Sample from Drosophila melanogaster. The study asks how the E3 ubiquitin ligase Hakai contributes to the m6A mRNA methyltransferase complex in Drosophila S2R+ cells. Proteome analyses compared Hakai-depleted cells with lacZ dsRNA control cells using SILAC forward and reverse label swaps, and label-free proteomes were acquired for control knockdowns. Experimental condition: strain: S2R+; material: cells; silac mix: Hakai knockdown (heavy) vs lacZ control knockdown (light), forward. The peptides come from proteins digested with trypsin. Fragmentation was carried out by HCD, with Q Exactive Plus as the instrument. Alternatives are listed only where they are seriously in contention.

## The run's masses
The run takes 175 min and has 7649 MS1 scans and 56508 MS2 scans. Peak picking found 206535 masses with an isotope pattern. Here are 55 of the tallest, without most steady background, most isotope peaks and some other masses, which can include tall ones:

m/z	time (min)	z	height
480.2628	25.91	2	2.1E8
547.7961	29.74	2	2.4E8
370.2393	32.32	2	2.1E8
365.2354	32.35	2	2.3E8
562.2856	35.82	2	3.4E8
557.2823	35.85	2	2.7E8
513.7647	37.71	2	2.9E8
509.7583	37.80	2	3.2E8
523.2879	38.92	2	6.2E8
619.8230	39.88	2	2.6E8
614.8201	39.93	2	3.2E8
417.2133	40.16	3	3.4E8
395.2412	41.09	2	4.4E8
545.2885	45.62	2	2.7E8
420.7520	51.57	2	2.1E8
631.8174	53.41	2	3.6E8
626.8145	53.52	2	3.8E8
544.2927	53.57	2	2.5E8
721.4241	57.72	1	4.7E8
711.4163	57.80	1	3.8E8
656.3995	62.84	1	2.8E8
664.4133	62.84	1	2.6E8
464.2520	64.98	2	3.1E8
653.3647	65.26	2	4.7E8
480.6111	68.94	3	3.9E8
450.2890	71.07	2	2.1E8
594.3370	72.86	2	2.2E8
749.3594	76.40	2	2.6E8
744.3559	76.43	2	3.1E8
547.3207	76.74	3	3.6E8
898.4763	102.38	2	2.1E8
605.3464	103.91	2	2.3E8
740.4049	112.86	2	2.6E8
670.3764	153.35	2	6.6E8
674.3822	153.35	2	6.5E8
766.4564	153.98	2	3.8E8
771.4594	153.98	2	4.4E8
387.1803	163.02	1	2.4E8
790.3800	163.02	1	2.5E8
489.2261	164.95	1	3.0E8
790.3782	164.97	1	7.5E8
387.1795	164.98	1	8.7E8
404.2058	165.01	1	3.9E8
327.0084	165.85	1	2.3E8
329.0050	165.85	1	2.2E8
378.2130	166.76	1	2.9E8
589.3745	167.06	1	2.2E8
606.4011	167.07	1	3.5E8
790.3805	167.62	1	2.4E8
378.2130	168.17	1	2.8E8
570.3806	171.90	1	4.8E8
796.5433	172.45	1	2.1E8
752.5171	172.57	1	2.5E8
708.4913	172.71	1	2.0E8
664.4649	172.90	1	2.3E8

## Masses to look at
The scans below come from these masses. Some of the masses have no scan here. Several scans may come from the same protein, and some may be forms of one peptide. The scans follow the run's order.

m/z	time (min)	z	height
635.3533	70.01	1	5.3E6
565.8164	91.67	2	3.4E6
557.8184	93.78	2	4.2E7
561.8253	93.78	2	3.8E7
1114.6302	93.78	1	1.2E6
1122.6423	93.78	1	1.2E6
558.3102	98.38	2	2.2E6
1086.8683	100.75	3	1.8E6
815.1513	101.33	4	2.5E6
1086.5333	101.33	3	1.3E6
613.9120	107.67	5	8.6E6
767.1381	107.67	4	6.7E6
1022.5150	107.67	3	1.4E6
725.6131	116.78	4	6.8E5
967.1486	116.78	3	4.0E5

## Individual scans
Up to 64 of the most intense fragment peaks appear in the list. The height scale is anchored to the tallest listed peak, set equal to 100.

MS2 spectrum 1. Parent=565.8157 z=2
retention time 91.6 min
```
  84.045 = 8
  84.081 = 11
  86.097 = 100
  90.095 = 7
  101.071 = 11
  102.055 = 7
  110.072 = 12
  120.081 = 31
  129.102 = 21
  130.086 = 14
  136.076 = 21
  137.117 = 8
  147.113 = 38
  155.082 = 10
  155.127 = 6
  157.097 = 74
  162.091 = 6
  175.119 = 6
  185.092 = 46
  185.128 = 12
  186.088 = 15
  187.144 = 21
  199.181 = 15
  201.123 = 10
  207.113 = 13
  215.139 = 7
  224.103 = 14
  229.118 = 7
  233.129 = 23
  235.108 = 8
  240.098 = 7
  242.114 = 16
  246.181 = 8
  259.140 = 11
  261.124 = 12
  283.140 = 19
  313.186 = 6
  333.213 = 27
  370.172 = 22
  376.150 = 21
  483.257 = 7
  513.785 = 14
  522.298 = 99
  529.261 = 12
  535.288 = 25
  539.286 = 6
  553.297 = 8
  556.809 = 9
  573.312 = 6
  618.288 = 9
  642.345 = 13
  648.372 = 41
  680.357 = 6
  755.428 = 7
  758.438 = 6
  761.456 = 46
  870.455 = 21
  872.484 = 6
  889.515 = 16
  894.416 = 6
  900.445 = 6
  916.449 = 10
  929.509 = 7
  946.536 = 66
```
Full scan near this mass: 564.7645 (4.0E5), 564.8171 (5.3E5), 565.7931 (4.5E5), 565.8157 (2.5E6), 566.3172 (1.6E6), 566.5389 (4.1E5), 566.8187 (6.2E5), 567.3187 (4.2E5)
Best match: SPGQLLW(+15.99)SVK - probable
Source protein: Periodic tryptophan protein 1 homolog (nclb, A1Z8D0)
Labelled peaks:
imm L/I: 86.097
y9(2+): 522.298
a2: 157.097
y8: 946.536
y6: 761.456
b2: 185.092
y5: 648.372
y1: 147.113
y3: 333.213
y4: 535.288
b4: 370.172
y1-18: 129.102
int. PGQ: 283.140
y7: 889.515
b3: 242.114
int. GQ: 186.088
y9-17(2+): 513.785
b3-18: 224.103
y1-17: 130.086
imm K-17: 84.081
imm Q: 101.071
int. PG: 155.082
parent-18(2+): 556.809
imm Q-17: 84.045
y2: 246.181
b5: 483.257
y8-17: 929.509
y7-17: 872.484

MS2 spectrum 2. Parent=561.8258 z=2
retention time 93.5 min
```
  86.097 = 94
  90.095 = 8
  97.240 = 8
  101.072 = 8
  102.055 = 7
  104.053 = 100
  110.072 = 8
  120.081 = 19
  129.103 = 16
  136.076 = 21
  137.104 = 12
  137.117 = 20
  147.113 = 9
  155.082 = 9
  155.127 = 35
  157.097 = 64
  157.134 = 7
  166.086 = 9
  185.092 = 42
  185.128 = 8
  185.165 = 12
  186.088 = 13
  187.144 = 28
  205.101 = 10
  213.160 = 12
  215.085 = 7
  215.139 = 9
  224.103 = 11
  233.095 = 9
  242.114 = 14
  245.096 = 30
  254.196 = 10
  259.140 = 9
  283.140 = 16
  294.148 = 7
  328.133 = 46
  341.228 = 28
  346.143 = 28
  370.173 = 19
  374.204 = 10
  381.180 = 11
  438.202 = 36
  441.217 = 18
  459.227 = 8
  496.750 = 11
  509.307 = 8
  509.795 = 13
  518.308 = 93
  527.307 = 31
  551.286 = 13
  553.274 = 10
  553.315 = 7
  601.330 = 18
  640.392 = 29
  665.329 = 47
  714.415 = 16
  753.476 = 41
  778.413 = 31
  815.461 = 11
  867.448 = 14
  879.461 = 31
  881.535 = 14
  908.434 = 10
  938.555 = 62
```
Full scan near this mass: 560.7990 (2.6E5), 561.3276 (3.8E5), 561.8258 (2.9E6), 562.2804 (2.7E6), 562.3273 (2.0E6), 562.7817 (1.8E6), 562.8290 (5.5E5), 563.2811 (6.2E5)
Compared with scan 1, the neutral mass is about 7.98 Da lighter. Shared peaks include scan 1's b2, b3 and b4. Moved by the same mass: scan 1's y4 to 527.307, y5 to 640.392, y6 to 753.476, y7 to 881.535, y8 to 938.555.
Best match: SPGQLLWSVK(+8.01) - confident
Source protein: Periodic tryptophan protein 1 homolog (nclb, A1Z8D0)
Labelled peaks:
imm L/I: 86.097
y9(2+): 518.308
a2: 157.097
y8: 938.555
b2: 185.092
y6: 753.476
y1: 155.127
y4: 527.307
y5: 640.392
y3: 341.228
y1-18: 137.117
b4: 370.173
int. PGQ: 283.140
y7: 881.535
b3: 242.114
int. GQ: 186.088
y9-17(2+): 509.795
b3-18: 224.103
y2: 254.196
int. PG: 155.082
y9-18(2+): 509.307
imm Q: 101.072
parent-17(2+): 553.315

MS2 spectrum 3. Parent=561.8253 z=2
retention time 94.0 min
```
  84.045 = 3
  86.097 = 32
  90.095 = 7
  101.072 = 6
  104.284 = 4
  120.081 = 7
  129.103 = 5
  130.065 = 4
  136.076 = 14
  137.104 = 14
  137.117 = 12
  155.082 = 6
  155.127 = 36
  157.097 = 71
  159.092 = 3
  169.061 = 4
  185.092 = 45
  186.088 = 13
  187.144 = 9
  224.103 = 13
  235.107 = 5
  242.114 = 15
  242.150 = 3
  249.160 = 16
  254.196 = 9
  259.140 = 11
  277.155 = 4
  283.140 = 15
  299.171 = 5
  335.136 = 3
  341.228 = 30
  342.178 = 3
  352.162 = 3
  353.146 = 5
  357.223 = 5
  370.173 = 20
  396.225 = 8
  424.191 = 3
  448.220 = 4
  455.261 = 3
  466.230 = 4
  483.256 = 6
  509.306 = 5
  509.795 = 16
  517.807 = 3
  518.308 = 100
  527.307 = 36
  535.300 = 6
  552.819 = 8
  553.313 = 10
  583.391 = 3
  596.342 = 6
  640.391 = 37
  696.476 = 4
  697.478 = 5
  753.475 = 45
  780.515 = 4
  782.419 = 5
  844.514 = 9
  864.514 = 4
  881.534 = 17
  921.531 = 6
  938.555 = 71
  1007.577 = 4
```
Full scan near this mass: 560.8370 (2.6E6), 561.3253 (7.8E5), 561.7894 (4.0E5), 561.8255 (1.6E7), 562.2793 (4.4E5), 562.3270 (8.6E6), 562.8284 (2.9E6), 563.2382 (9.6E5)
Same precursor as scan 2 and at about the same time. The peaks in common include scan 2's y2, y3, y4, y5, y6, y7, y8 and y9(2+).
Best match: SPGQLLWSVK(+8.01) - confident
Source protein: Periodic tryptophan protein 1 homolog (nclb, A1Z8D0)
Labelled peaks:
y9(2+): 518.308
y8: 938.555
a2: 157.097
y6: 753.475
b2: 185.092
y5: 640.391
y4: 527.307
y1: 155.127
imm L/I: 86.097
y3: 341.228
b4: 370.173
y7: 881.534
y9-17(2+): 509.795
int. PGQ: 283.140
b3: 242.114
b3-18: 224.103
int. GQ: 186.088
y1-18: 137.117
parent-17(2+): 553.313
y2: 254.196
parent-18(2+): 552.819
int. PGQL: 396.225
b6: 596.342
y8-17: 921.531
int. PG: 155.082
imm Q: 101.072
b5: 483.256
int. PGQLL: 509.306
b7: 782.419
b4-17: 353.146
int. GQL: 299.171
y7-17: 864.514
b5-17: 466.230
a5: 455.261
a4: 342.178
imm Q-17: 84.045
int. QL: 242.150
b4-18: 352.162
imm W: 159.092

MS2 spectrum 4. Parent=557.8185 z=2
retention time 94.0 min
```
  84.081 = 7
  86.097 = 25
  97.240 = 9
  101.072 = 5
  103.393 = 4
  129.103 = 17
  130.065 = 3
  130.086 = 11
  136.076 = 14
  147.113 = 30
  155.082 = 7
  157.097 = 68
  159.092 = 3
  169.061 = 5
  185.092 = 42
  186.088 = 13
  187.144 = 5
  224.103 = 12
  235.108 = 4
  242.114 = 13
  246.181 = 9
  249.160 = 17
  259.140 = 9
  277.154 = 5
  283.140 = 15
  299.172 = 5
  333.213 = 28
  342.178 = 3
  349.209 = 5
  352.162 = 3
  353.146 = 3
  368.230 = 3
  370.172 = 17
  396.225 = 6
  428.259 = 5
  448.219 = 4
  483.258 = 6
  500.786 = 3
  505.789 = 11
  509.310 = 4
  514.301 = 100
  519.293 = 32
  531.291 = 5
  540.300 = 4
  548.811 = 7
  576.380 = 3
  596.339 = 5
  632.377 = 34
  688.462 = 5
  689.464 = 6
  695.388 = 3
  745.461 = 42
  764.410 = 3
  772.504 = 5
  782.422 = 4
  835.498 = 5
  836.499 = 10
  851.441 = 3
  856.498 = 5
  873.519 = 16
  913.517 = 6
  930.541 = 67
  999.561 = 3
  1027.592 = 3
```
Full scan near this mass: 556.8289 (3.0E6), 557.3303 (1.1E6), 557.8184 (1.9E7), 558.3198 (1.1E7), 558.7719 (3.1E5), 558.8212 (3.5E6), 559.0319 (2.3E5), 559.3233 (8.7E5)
Against scan 3, this peptide measures about 8.01 Da lighter. Shared peaks include scan 3's b2, b3, b4, b5, b6 and b7. Moved by the same mass: scan 3's y1 to 147.113, y2 to 246.181, y3 to 333.213, y4 to 519.293, y5 to 632.377.
Best match: SPGQLLWSVK - confident
Source protein: Periodic tryptophan protein 1 homolog (nclb, A1Z8D0)
Labelled peaks:
y9(2+): 514.301
a2: 157.097
y8: 930.541
y6: 745.461
b2: 185.092
y5: 632.377
y4: 519.293
y1: 147.113
y3: 333.213
imm L/I: 86.097
y1-18: 129.103
b4: 370.172
y7: 873.519
int. PGQ: 283.140
b3: 242.114
int. GQ: 186.088
b3-18: 224.103
y9-17(2+): 505.789
y1-17: 130.086
y2: 246.181
int. PG: 155.082
parent-18(2+): 548.811
imm K-17: 84.081
y8-17: 913.517
b5: 483.258
int. PGQL: 396.225
y7-18(2+): 428.259
int. GQL: 299.172
b6: 596.339
y7-17: 856.498
imm Q: 101.072
b7: 782.422
int. PGQLL: 509.310
a4: 342.178
imm W: 159.092
b4-17: 353.146
y9: 1027.592
b7-18: 764.410
b4-18: 352.162
int. PGQLLW: 695.388
b8-18: 851.441

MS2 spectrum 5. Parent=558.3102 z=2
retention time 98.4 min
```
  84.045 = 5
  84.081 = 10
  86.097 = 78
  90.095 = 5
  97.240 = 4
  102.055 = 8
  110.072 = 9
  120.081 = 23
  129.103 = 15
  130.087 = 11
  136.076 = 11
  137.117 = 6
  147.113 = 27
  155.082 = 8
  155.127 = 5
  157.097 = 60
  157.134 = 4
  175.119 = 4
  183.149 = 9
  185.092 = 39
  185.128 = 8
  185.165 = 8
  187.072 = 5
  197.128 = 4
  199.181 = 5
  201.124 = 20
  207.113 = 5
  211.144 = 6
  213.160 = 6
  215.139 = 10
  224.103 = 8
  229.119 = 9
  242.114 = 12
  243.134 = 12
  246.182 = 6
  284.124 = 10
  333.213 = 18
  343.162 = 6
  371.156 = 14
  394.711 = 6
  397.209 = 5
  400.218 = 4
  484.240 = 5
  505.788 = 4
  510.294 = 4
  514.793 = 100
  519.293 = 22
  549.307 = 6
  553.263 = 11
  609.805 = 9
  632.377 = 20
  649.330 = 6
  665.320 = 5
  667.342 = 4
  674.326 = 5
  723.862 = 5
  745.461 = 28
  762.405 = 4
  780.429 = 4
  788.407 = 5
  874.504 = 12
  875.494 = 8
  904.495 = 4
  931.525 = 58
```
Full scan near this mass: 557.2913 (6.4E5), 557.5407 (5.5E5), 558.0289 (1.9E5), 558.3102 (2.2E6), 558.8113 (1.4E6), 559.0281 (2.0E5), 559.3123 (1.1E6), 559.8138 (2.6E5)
Relative to scan 4, the neutral mass is about 0.98 Da heavier. Recurring here: that scan's b2, b3, y1, y2, y3, y4, y5 and y6. Moved by the same mass, divided by the ion's charge: that scan's b4 to 371.156, b5 to 484.240, y7 to 874.504, y8 to 931.525, y9(2+) to 514.793.
Best match: SPGQ(+0.98)LLWSVK - confident
Source protein: Periodic tryptophan protein 1 homolog (nclb, A1Z8D0)
Labelled peaks:
y9(2+): 514.793
imm L/I: 86.097
a2: 157.097
y8: 931.525
b2: 185.092
y6: 745.461
y1: 147.113
y4: 519.293
y5: 632.377
y3: 333.213
y1-18: 129.103
b4: 371.156
b3: 242.114
y7: 874.504
int. Q(+0.98)L: 243.134
y1-17: 130.087
int. Q(+0.98)L-28: 215.139
imm K-17: 84.081
int. PGQ(+0.98): 284.124
int. PG: 155.082
b3-18: 224.103
y2: 246.182
a4: 343.162
parent-18(2+): 549.307
int. PGQ(+0.98)L: 397.209
b5: 484.240
int. GQ(+0.98): 187.072
int. PGQ(+0.98)LL: 510.294
y9-18(2+): 505.788

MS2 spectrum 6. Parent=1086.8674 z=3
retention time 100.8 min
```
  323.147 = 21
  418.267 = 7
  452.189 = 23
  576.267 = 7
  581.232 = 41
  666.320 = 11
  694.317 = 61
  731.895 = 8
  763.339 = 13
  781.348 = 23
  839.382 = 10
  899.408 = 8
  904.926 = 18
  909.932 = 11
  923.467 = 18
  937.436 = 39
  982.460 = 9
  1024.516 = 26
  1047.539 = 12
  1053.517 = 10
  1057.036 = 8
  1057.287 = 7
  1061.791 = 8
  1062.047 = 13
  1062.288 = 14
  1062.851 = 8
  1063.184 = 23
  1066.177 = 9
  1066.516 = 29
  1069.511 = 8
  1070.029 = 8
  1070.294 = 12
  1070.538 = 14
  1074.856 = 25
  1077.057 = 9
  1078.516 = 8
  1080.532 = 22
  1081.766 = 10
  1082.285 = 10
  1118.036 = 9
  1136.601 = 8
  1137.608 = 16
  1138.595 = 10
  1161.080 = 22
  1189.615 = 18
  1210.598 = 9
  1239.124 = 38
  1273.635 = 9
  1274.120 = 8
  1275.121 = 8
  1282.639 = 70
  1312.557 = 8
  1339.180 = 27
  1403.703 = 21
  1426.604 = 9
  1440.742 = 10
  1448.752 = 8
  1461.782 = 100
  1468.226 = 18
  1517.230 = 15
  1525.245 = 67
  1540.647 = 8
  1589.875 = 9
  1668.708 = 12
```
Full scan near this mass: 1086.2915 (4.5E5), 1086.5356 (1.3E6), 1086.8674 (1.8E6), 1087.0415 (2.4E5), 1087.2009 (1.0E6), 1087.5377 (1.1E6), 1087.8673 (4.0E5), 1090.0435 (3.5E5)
Best match: AHNEEISGVC(+125.05)FNNQKPNLLTSTSTEGTLK at M+1 - confident
Source protein: Periodic tryptophan protein 1 homolog (nclb, A1Z8D0)
Labelled peaks:
y14: 1461.782
y23(2+): 1282.639
y27(2+): 1525.245
b6: 694.317
b5: 581.232
b9: 937.436
y22(2+): 1239.124
y24(2+): 1339.180
y10: 1024.516
b4: 452.189
b7: 781.348
y28(3+) iso1: 1063.184
parent-18(3+): 1080.532
y20(2+): 1161.080
b3: 323.147
y25(2+): 1403.703
y26(2+): 1468.226
y9: 923.467
y11: 1137.608
b7-18: 763.339
b14: 1668.708
a6: 666.320
b12: 1426.604
y23-18(2+): 1273.635
y15: 1589.875
b11: 1312.557
y28(3+): 1062.851
b13: 1540.647
y23-17(2+): 1274.120
y4: 418.267

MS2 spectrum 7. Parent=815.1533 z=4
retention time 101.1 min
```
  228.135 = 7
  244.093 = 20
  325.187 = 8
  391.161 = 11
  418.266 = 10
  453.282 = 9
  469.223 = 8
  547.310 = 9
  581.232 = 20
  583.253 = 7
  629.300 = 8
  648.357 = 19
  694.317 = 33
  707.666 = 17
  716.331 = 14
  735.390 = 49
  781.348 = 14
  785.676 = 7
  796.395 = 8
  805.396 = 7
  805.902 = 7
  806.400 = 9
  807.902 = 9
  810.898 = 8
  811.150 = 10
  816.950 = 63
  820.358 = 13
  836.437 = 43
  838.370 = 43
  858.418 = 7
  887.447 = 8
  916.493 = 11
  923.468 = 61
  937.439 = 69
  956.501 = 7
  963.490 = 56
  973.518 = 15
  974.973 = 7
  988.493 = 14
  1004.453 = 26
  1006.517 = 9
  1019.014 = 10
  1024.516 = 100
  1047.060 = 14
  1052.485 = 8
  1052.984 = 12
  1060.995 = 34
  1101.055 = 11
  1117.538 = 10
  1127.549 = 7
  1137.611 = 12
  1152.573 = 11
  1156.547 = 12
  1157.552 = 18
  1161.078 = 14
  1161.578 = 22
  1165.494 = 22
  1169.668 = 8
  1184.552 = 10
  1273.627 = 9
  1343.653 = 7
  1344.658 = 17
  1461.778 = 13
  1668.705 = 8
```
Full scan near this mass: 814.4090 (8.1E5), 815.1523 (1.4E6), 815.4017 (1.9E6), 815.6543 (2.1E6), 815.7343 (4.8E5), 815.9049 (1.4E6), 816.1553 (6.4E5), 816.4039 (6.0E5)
Best match: AHNEEISGVC(+125.05)FNNQKPNLLTSTSTEGTLK - confident
Source protein: Periodic tryptophan protein 1 homolog (nclb, A1Z8D0)
Labelled peaks:
y10: 1024.516
b9: 937.439
y9: 923.468
y7: 735.390
b8: 838.370
y8: 836.437
b18(2+): 1060.995
b6: 694.317
b17(2+): 1004.453
y20(2+) iso1: 1161.578
b10: 1165.494
int. NE: 244.093
b5: 581.232
y6: 648.357
b18(3+): 707.666
y18(2+): 973.518
y20(2+): 1161.078
b7: 781.348
b8-18: 820.358
y14: 1461.778
b18-17(2+) iso1: 1052.984
y11: 1137.611
y20-17(2+): 1152.573
y17(2+): 916.493
b19(2+): 1117.538
y4: 418.266
parent-17(4+) iso1: 811.150
int. KPNL: 453.282
y5: 547.310
y23-18(2+): 1273.627
parent-17(4+): 810.898
int. PNL: 325.187
b9(2+): 469.223
b14: 1668.705
b18-17(2+): 1052.485
int. NL: 228.135
b10(2+): 583.253

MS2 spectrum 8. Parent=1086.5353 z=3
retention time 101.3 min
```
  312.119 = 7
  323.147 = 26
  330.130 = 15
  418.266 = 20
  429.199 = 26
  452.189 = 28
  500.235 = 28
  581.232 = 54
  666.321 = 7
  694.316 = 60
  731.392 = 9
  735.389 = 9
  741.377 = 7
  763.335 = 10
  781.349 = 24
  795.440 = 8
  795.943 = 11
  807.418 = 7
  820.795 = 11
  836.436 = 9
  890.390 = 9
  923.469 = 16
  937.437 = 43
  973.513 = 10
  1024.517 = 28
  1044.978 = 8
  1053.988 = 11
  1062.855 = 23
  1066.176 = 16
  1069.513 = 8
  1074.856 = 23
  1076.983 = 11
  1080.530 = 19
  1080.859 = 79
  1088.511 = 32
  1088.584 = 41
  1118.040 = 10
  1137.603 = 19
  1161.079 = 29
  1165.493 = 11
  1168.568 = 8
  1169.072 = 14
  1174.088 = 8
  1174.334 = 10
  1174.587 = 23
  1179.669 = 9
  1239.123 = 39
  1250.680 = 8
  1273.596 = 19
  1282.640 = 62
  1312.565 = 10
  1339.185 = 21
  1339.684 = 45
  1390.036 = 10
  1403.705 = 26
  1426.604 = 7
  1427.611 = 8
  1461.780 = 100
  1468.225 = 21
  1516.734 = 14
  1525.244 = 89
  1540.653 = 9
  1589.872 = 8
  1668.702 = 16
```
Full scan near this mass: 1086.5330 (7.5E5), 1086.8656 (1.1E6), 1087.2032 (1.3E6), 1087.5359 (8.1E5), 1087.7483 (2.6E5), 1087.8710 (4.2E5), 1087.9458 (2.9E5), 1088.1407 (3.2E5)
Same neutral mass as scan 7, in a different charge state and at about the same time. Recurring here: scan 7's y7, y8, y9, y10, y11, y14, y18(2+) and y20(2+).
Best match: AHNEEISGVC(+125.05)FNNQKPNLLTSTSTEGTLK - confident
Source protein: Periodic tryptophan protein 1 homolog (nclb, A1Z8D0)
Labelled peaks:
y14: 1461.780
y27(2+): 1525.244
parent-17(3+): 1080.859
y23(2+): 1282.640
b6: 694.316
b5: 581.232
y24(2+) iso1: 1339.684
b9: 937.437
y22(2+): 1239.123
y20(2+): 1161.079
y10: 1024.517
b4: 452.189
b3: 323.147
y25(2+): 1403.705
b7: 781.349
y28(3+): 1062.855
y26(2+): 1468.225
y24(2+): 1339.185
y4: 418.266
parent-18(3+): 1080.530
y11: 1137.603
b14: 1668.702
y9: 923.469
y27-17(2+): 1516.734
y15(2+) iso1: 795.943
b10: 1165.493
b7-18: 763.335
y18(2+): 973.513
b11: 1312.565
y14(2+): 731.392
b13: 1540.653
y7: 735.389
y8: 836.436
b15-17(2+): 890.390
b12 iso1: 1427.611
y15: 1589.872
y15(2+): 795.440
y12: 1250.680
b12: 1426.604
a6: 666.321

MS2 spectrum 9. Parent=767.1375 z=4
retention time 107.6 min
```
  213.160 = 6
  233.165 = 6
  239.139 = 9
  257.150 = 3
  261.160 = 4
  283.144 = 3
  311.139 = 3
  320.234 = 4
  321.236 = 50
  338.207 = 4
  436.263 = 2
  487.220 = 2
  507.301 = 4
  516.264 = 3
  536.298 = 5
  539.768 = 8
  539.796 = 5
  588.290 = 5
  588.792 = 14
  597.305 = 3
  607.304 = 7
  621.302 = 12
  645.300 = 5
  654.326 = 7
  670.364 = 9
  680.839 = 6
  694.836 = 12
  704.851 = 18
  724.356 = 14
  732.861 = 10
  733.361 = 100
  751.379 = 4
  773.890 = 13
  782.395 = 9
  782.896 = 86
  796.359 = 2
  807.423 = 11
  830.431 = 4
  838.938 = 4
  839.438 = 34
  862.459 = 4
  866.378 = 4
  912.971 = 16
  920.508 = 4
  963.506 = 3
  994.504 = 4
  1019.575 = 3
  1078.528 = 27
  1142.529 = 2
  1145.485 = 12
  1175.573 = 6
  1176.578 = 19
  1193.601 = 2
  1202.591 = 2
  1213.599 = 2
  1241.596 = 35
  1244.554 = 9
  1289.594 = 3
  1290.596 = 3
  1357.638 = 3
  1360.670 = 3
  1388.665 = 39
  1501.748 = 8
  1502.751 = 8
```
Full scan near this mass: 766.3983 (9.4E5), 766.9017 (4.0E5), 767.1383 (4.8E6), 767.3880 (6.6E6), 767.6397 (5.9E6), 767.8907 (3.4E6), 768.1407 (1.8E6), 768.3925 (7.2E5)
Best match: VLWHPTQTDYFIVGTNDGTLHYADK(+8.01)R(+10.01) - confident
Source protein: Periodic tryptophan protein 1 homolog (nclb, A1Z8D0)
Labelled peaks:
y13(2+): 733.361
y14(2+): 782.896
y2: 321.236
b11: 1388.665
b10: 1241.596
y15(2+): 839.438
b9: 1078.528
y10-17: 1176.578
y12(2+): 704.851
y16(2+): 912.971
y13-18(2+): 724.356
y10-17(2+): 588.792
y14-18(2+): 773.890
b11(2+): 694.836
b10(2+): 621.302
y6: 807.423
y5: 670.364
b12 iso1: 1502.751
b9(2+): 539.768
b12: 1501.748
y11(2+): 654.326
int. FI-28: 233.165
b2: 213.160
b4: 536.298
y9(2+): 539.796
y7: 920.508
y15-18(2+): 830.431
y4: 507.301
b12(2+): 751.379
b7: 862.459
int. FI: 261.160
y17(2+): 994.504
int. YF: 311.139
int. YF-28: 283.144
y10(2+): 597.305
b8: 963.506
a11: 1360.670
y10: 1193.601
a10: 1213.599
y3: 436.263

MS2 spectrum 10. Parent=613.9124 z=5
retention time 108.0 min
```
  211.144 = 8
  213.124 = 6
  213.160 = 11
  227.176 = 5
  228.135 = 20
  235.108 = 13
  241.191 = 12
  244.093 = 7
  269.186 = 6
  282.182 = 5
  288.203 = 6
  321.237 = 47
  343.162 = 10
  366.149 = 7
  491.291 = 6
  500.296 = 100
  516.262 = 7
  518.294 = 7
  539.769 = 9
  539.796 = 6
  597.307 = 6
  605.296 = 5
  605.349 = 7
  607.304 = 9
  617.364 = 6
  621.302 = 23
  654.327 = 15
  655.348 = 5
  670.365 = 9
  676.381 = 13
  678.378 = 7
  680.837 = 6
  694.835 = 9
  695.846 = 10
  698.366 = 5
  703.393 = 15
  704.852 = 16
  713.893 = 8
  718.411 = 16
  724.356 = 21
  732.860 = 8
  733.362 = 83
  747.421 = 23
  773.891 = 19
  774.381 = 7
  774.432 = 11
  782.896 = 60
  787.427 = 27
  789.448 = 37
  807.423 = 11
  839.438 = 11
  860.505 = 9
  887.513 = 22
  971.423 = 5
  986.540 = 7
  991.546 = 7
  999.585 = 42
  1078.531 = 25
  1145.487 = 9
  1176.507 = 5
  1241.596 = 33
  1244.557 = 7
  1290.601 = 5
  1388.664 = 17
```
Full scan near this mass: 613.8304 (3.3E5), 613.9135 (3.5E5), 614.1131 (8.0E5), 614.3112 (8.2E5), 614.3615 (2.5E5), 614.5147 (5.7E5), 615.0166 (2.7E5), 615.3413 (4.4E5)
The same neutral mass as scan 9, at another charge and at about the same time. Recurring here: that scan's y6, y9(2+), y10(2+), y11(2+), y12(2+), y13(2+), y14(2+) and y15(2+).
Best match: VLWHPTQTDYFIVGTNDGTLHYADK(+8.01)R(+10.01) - confident
Source protein: Periodic tryptophan protein 1 homolog (nclb, A1Z8D0)
Labelled peaks:
y13(2+): 733.362
y14(2+): 782.896
y2: 321.237
b10: 1241.596
b9: 1078.531
b10(2+): 621.302
y13-18(2+): 724.356
y14-18(2+): 773.891
b11: 1388.664
y12(2+): 704.852
y11(2+): 654.327
int. YA: 235.108
y15(2+): 839.438
b2: 213.160
y6: 807.423
y12-18(2+): 695.846
b11(2+): 694.835
y5: 670.365
b9(2+): 539.769
y14-17(2+): 774.381
y10(2+): 597.307
y9(2+): 539.796

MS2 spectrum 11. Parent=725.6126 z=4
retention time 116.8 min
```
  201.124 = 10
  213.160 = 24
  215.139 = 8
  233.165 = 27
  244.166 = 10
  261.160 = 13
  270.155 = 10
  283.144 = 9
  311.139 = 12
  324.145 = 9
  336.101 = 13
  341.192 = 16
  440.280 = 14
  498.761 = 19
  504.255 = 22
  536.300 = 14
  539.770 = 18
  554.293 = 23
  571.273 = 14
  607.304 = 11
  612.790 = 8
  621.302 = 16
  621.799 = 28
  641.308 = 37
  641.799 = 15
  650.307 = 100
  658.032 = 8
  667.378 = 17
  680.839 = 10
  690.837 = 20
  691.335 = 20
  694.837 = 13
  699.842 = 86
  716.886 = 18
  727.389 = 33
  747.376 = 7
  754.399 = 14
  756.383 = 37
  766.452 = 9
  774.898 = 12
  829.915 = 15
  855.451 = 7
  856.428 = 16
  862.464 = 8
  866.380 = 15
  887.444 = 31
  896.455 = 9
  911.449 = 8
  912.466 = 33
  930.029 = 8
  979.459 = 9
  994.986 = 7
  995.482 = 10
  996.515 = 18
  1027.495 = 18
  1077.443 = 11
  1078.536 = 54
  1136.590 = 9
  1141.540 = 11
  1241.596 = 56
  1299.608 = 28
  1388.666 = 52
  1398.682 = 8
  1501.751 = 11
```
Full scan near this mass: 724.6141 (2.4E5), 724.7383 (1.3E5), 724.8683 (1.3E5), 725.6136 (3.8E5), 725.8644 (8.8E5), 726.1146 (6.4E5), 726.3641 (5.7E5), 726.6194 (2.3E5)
Compared with scan 9, this peptide measures about 166.10 Da lighter. Recurring here: that scan's b7, b9, b9(2+), b10, b10(2+), b11, b11(2+) and b12. Moved by the same mass: that scan's y4 to 341.192 (y3 here), y5 to 504.255 (y4 here), y6 to 641.308 (y5 here), y7 to 754.399 (y6 here), y10 to 1027.495 (y9 here).
Best match: VLWHPTQTDYFIVGTNDGTLHYADK(+8.01) - confident
Source protein: Periodic tryptophan protein 1 homolog (nclb, A1Z8D0)
Labelled peaks:
y12(2+): 650.307
y13(2+): 699.842
b10: 1241.596
b9: 1078.536
b11: 1388.666
y5: 641.308
y14(2+): 756.383
y8: 912.466
y11(2+): 621.799
y12: 1299.608
int. FI-28: 233.165
b2: 213.160
y4: 504.255
y13-17(2+): 691.335
y13-18(2+): 690.837
y9: 1027.495
b9(2+): 539.770
b10(2+): 621.302
y3: 341.192
y12-17(2+): 641.799
y15(2+): 829.915
y6: 754.399
y10(2+): 571.273
b4: 536.300
b11(2+): 694.837
int. FI: 261.160
int. YF: 311.139
b12: 1501.751
y10: 1141.540
y2: 270.155
int. YF-28: 283.144
int. WH: 324.145
y13: 1398.682
b10-17(2+): 612.790
b7: 862.464
y16(2+): 911.449
int. TL: 215.139
y14-18(2+): 747.376
y7: 855.451

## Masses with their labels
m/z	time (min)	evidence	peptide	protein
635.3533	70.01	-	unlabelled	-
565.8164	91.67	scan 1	SPGQLLW(+15.99)SVK	nclb
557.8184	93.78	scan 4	SPGQLLWSVK	nclb
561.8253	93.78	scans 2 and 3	SPGQLLWSVK(+8.01)	nclb
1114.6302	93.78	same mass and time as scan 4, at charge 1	SPGQLLWSVK	nclb
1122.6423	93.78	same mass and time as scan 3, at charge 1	SPGQLLWSVK(+8.01)	nclb
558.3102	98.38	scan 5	SPGQ(+0.98)LLWSVK	nclb
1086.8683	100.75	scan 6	AHNEEISGVC(+125.05)FNNQKPNLLTSTSTEGTLK at M+1	nclb
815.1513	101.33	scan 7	AHNEEISGVC(+125.05)FNNQKPNLLTSTSTEGTLK	nclb
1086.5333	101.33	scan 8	AHNEEISGVC(+125.05)FNNQKPNLLTSTSTEGTLK	nclb
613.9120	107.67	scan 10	VLWHPTQTDYFIVGTNDGTLHYADK(+8.01)R(+10.01)	nclb
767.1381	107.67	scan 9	VLWHPTQTDYFIVGTNDGTLHYADK(+8.01)R(+10.01)	nclb
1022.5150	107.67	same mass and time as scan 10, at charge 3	VLWHPTQTDYFIVGTNDGTLHYADK(+8.01)R(+10.01)	nclb
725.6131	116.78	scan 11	VLWHPTQTDYFIVGTNDGTLHYADK(+8.01)	nclb
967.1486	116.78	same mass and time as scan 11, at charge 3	VLWHPTQTDYFIVGTNDGTLHYADK(+8.01)	nclb

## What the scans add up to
- Scans 1, 2, 3, 4, 5, 6, 7, 8, 9, 10 and 11: 4 peptides of Periodic tryptophan protein 1 homolog (nclb, A1Z8D0). These scans cover residues 329-393 of its 459 residues.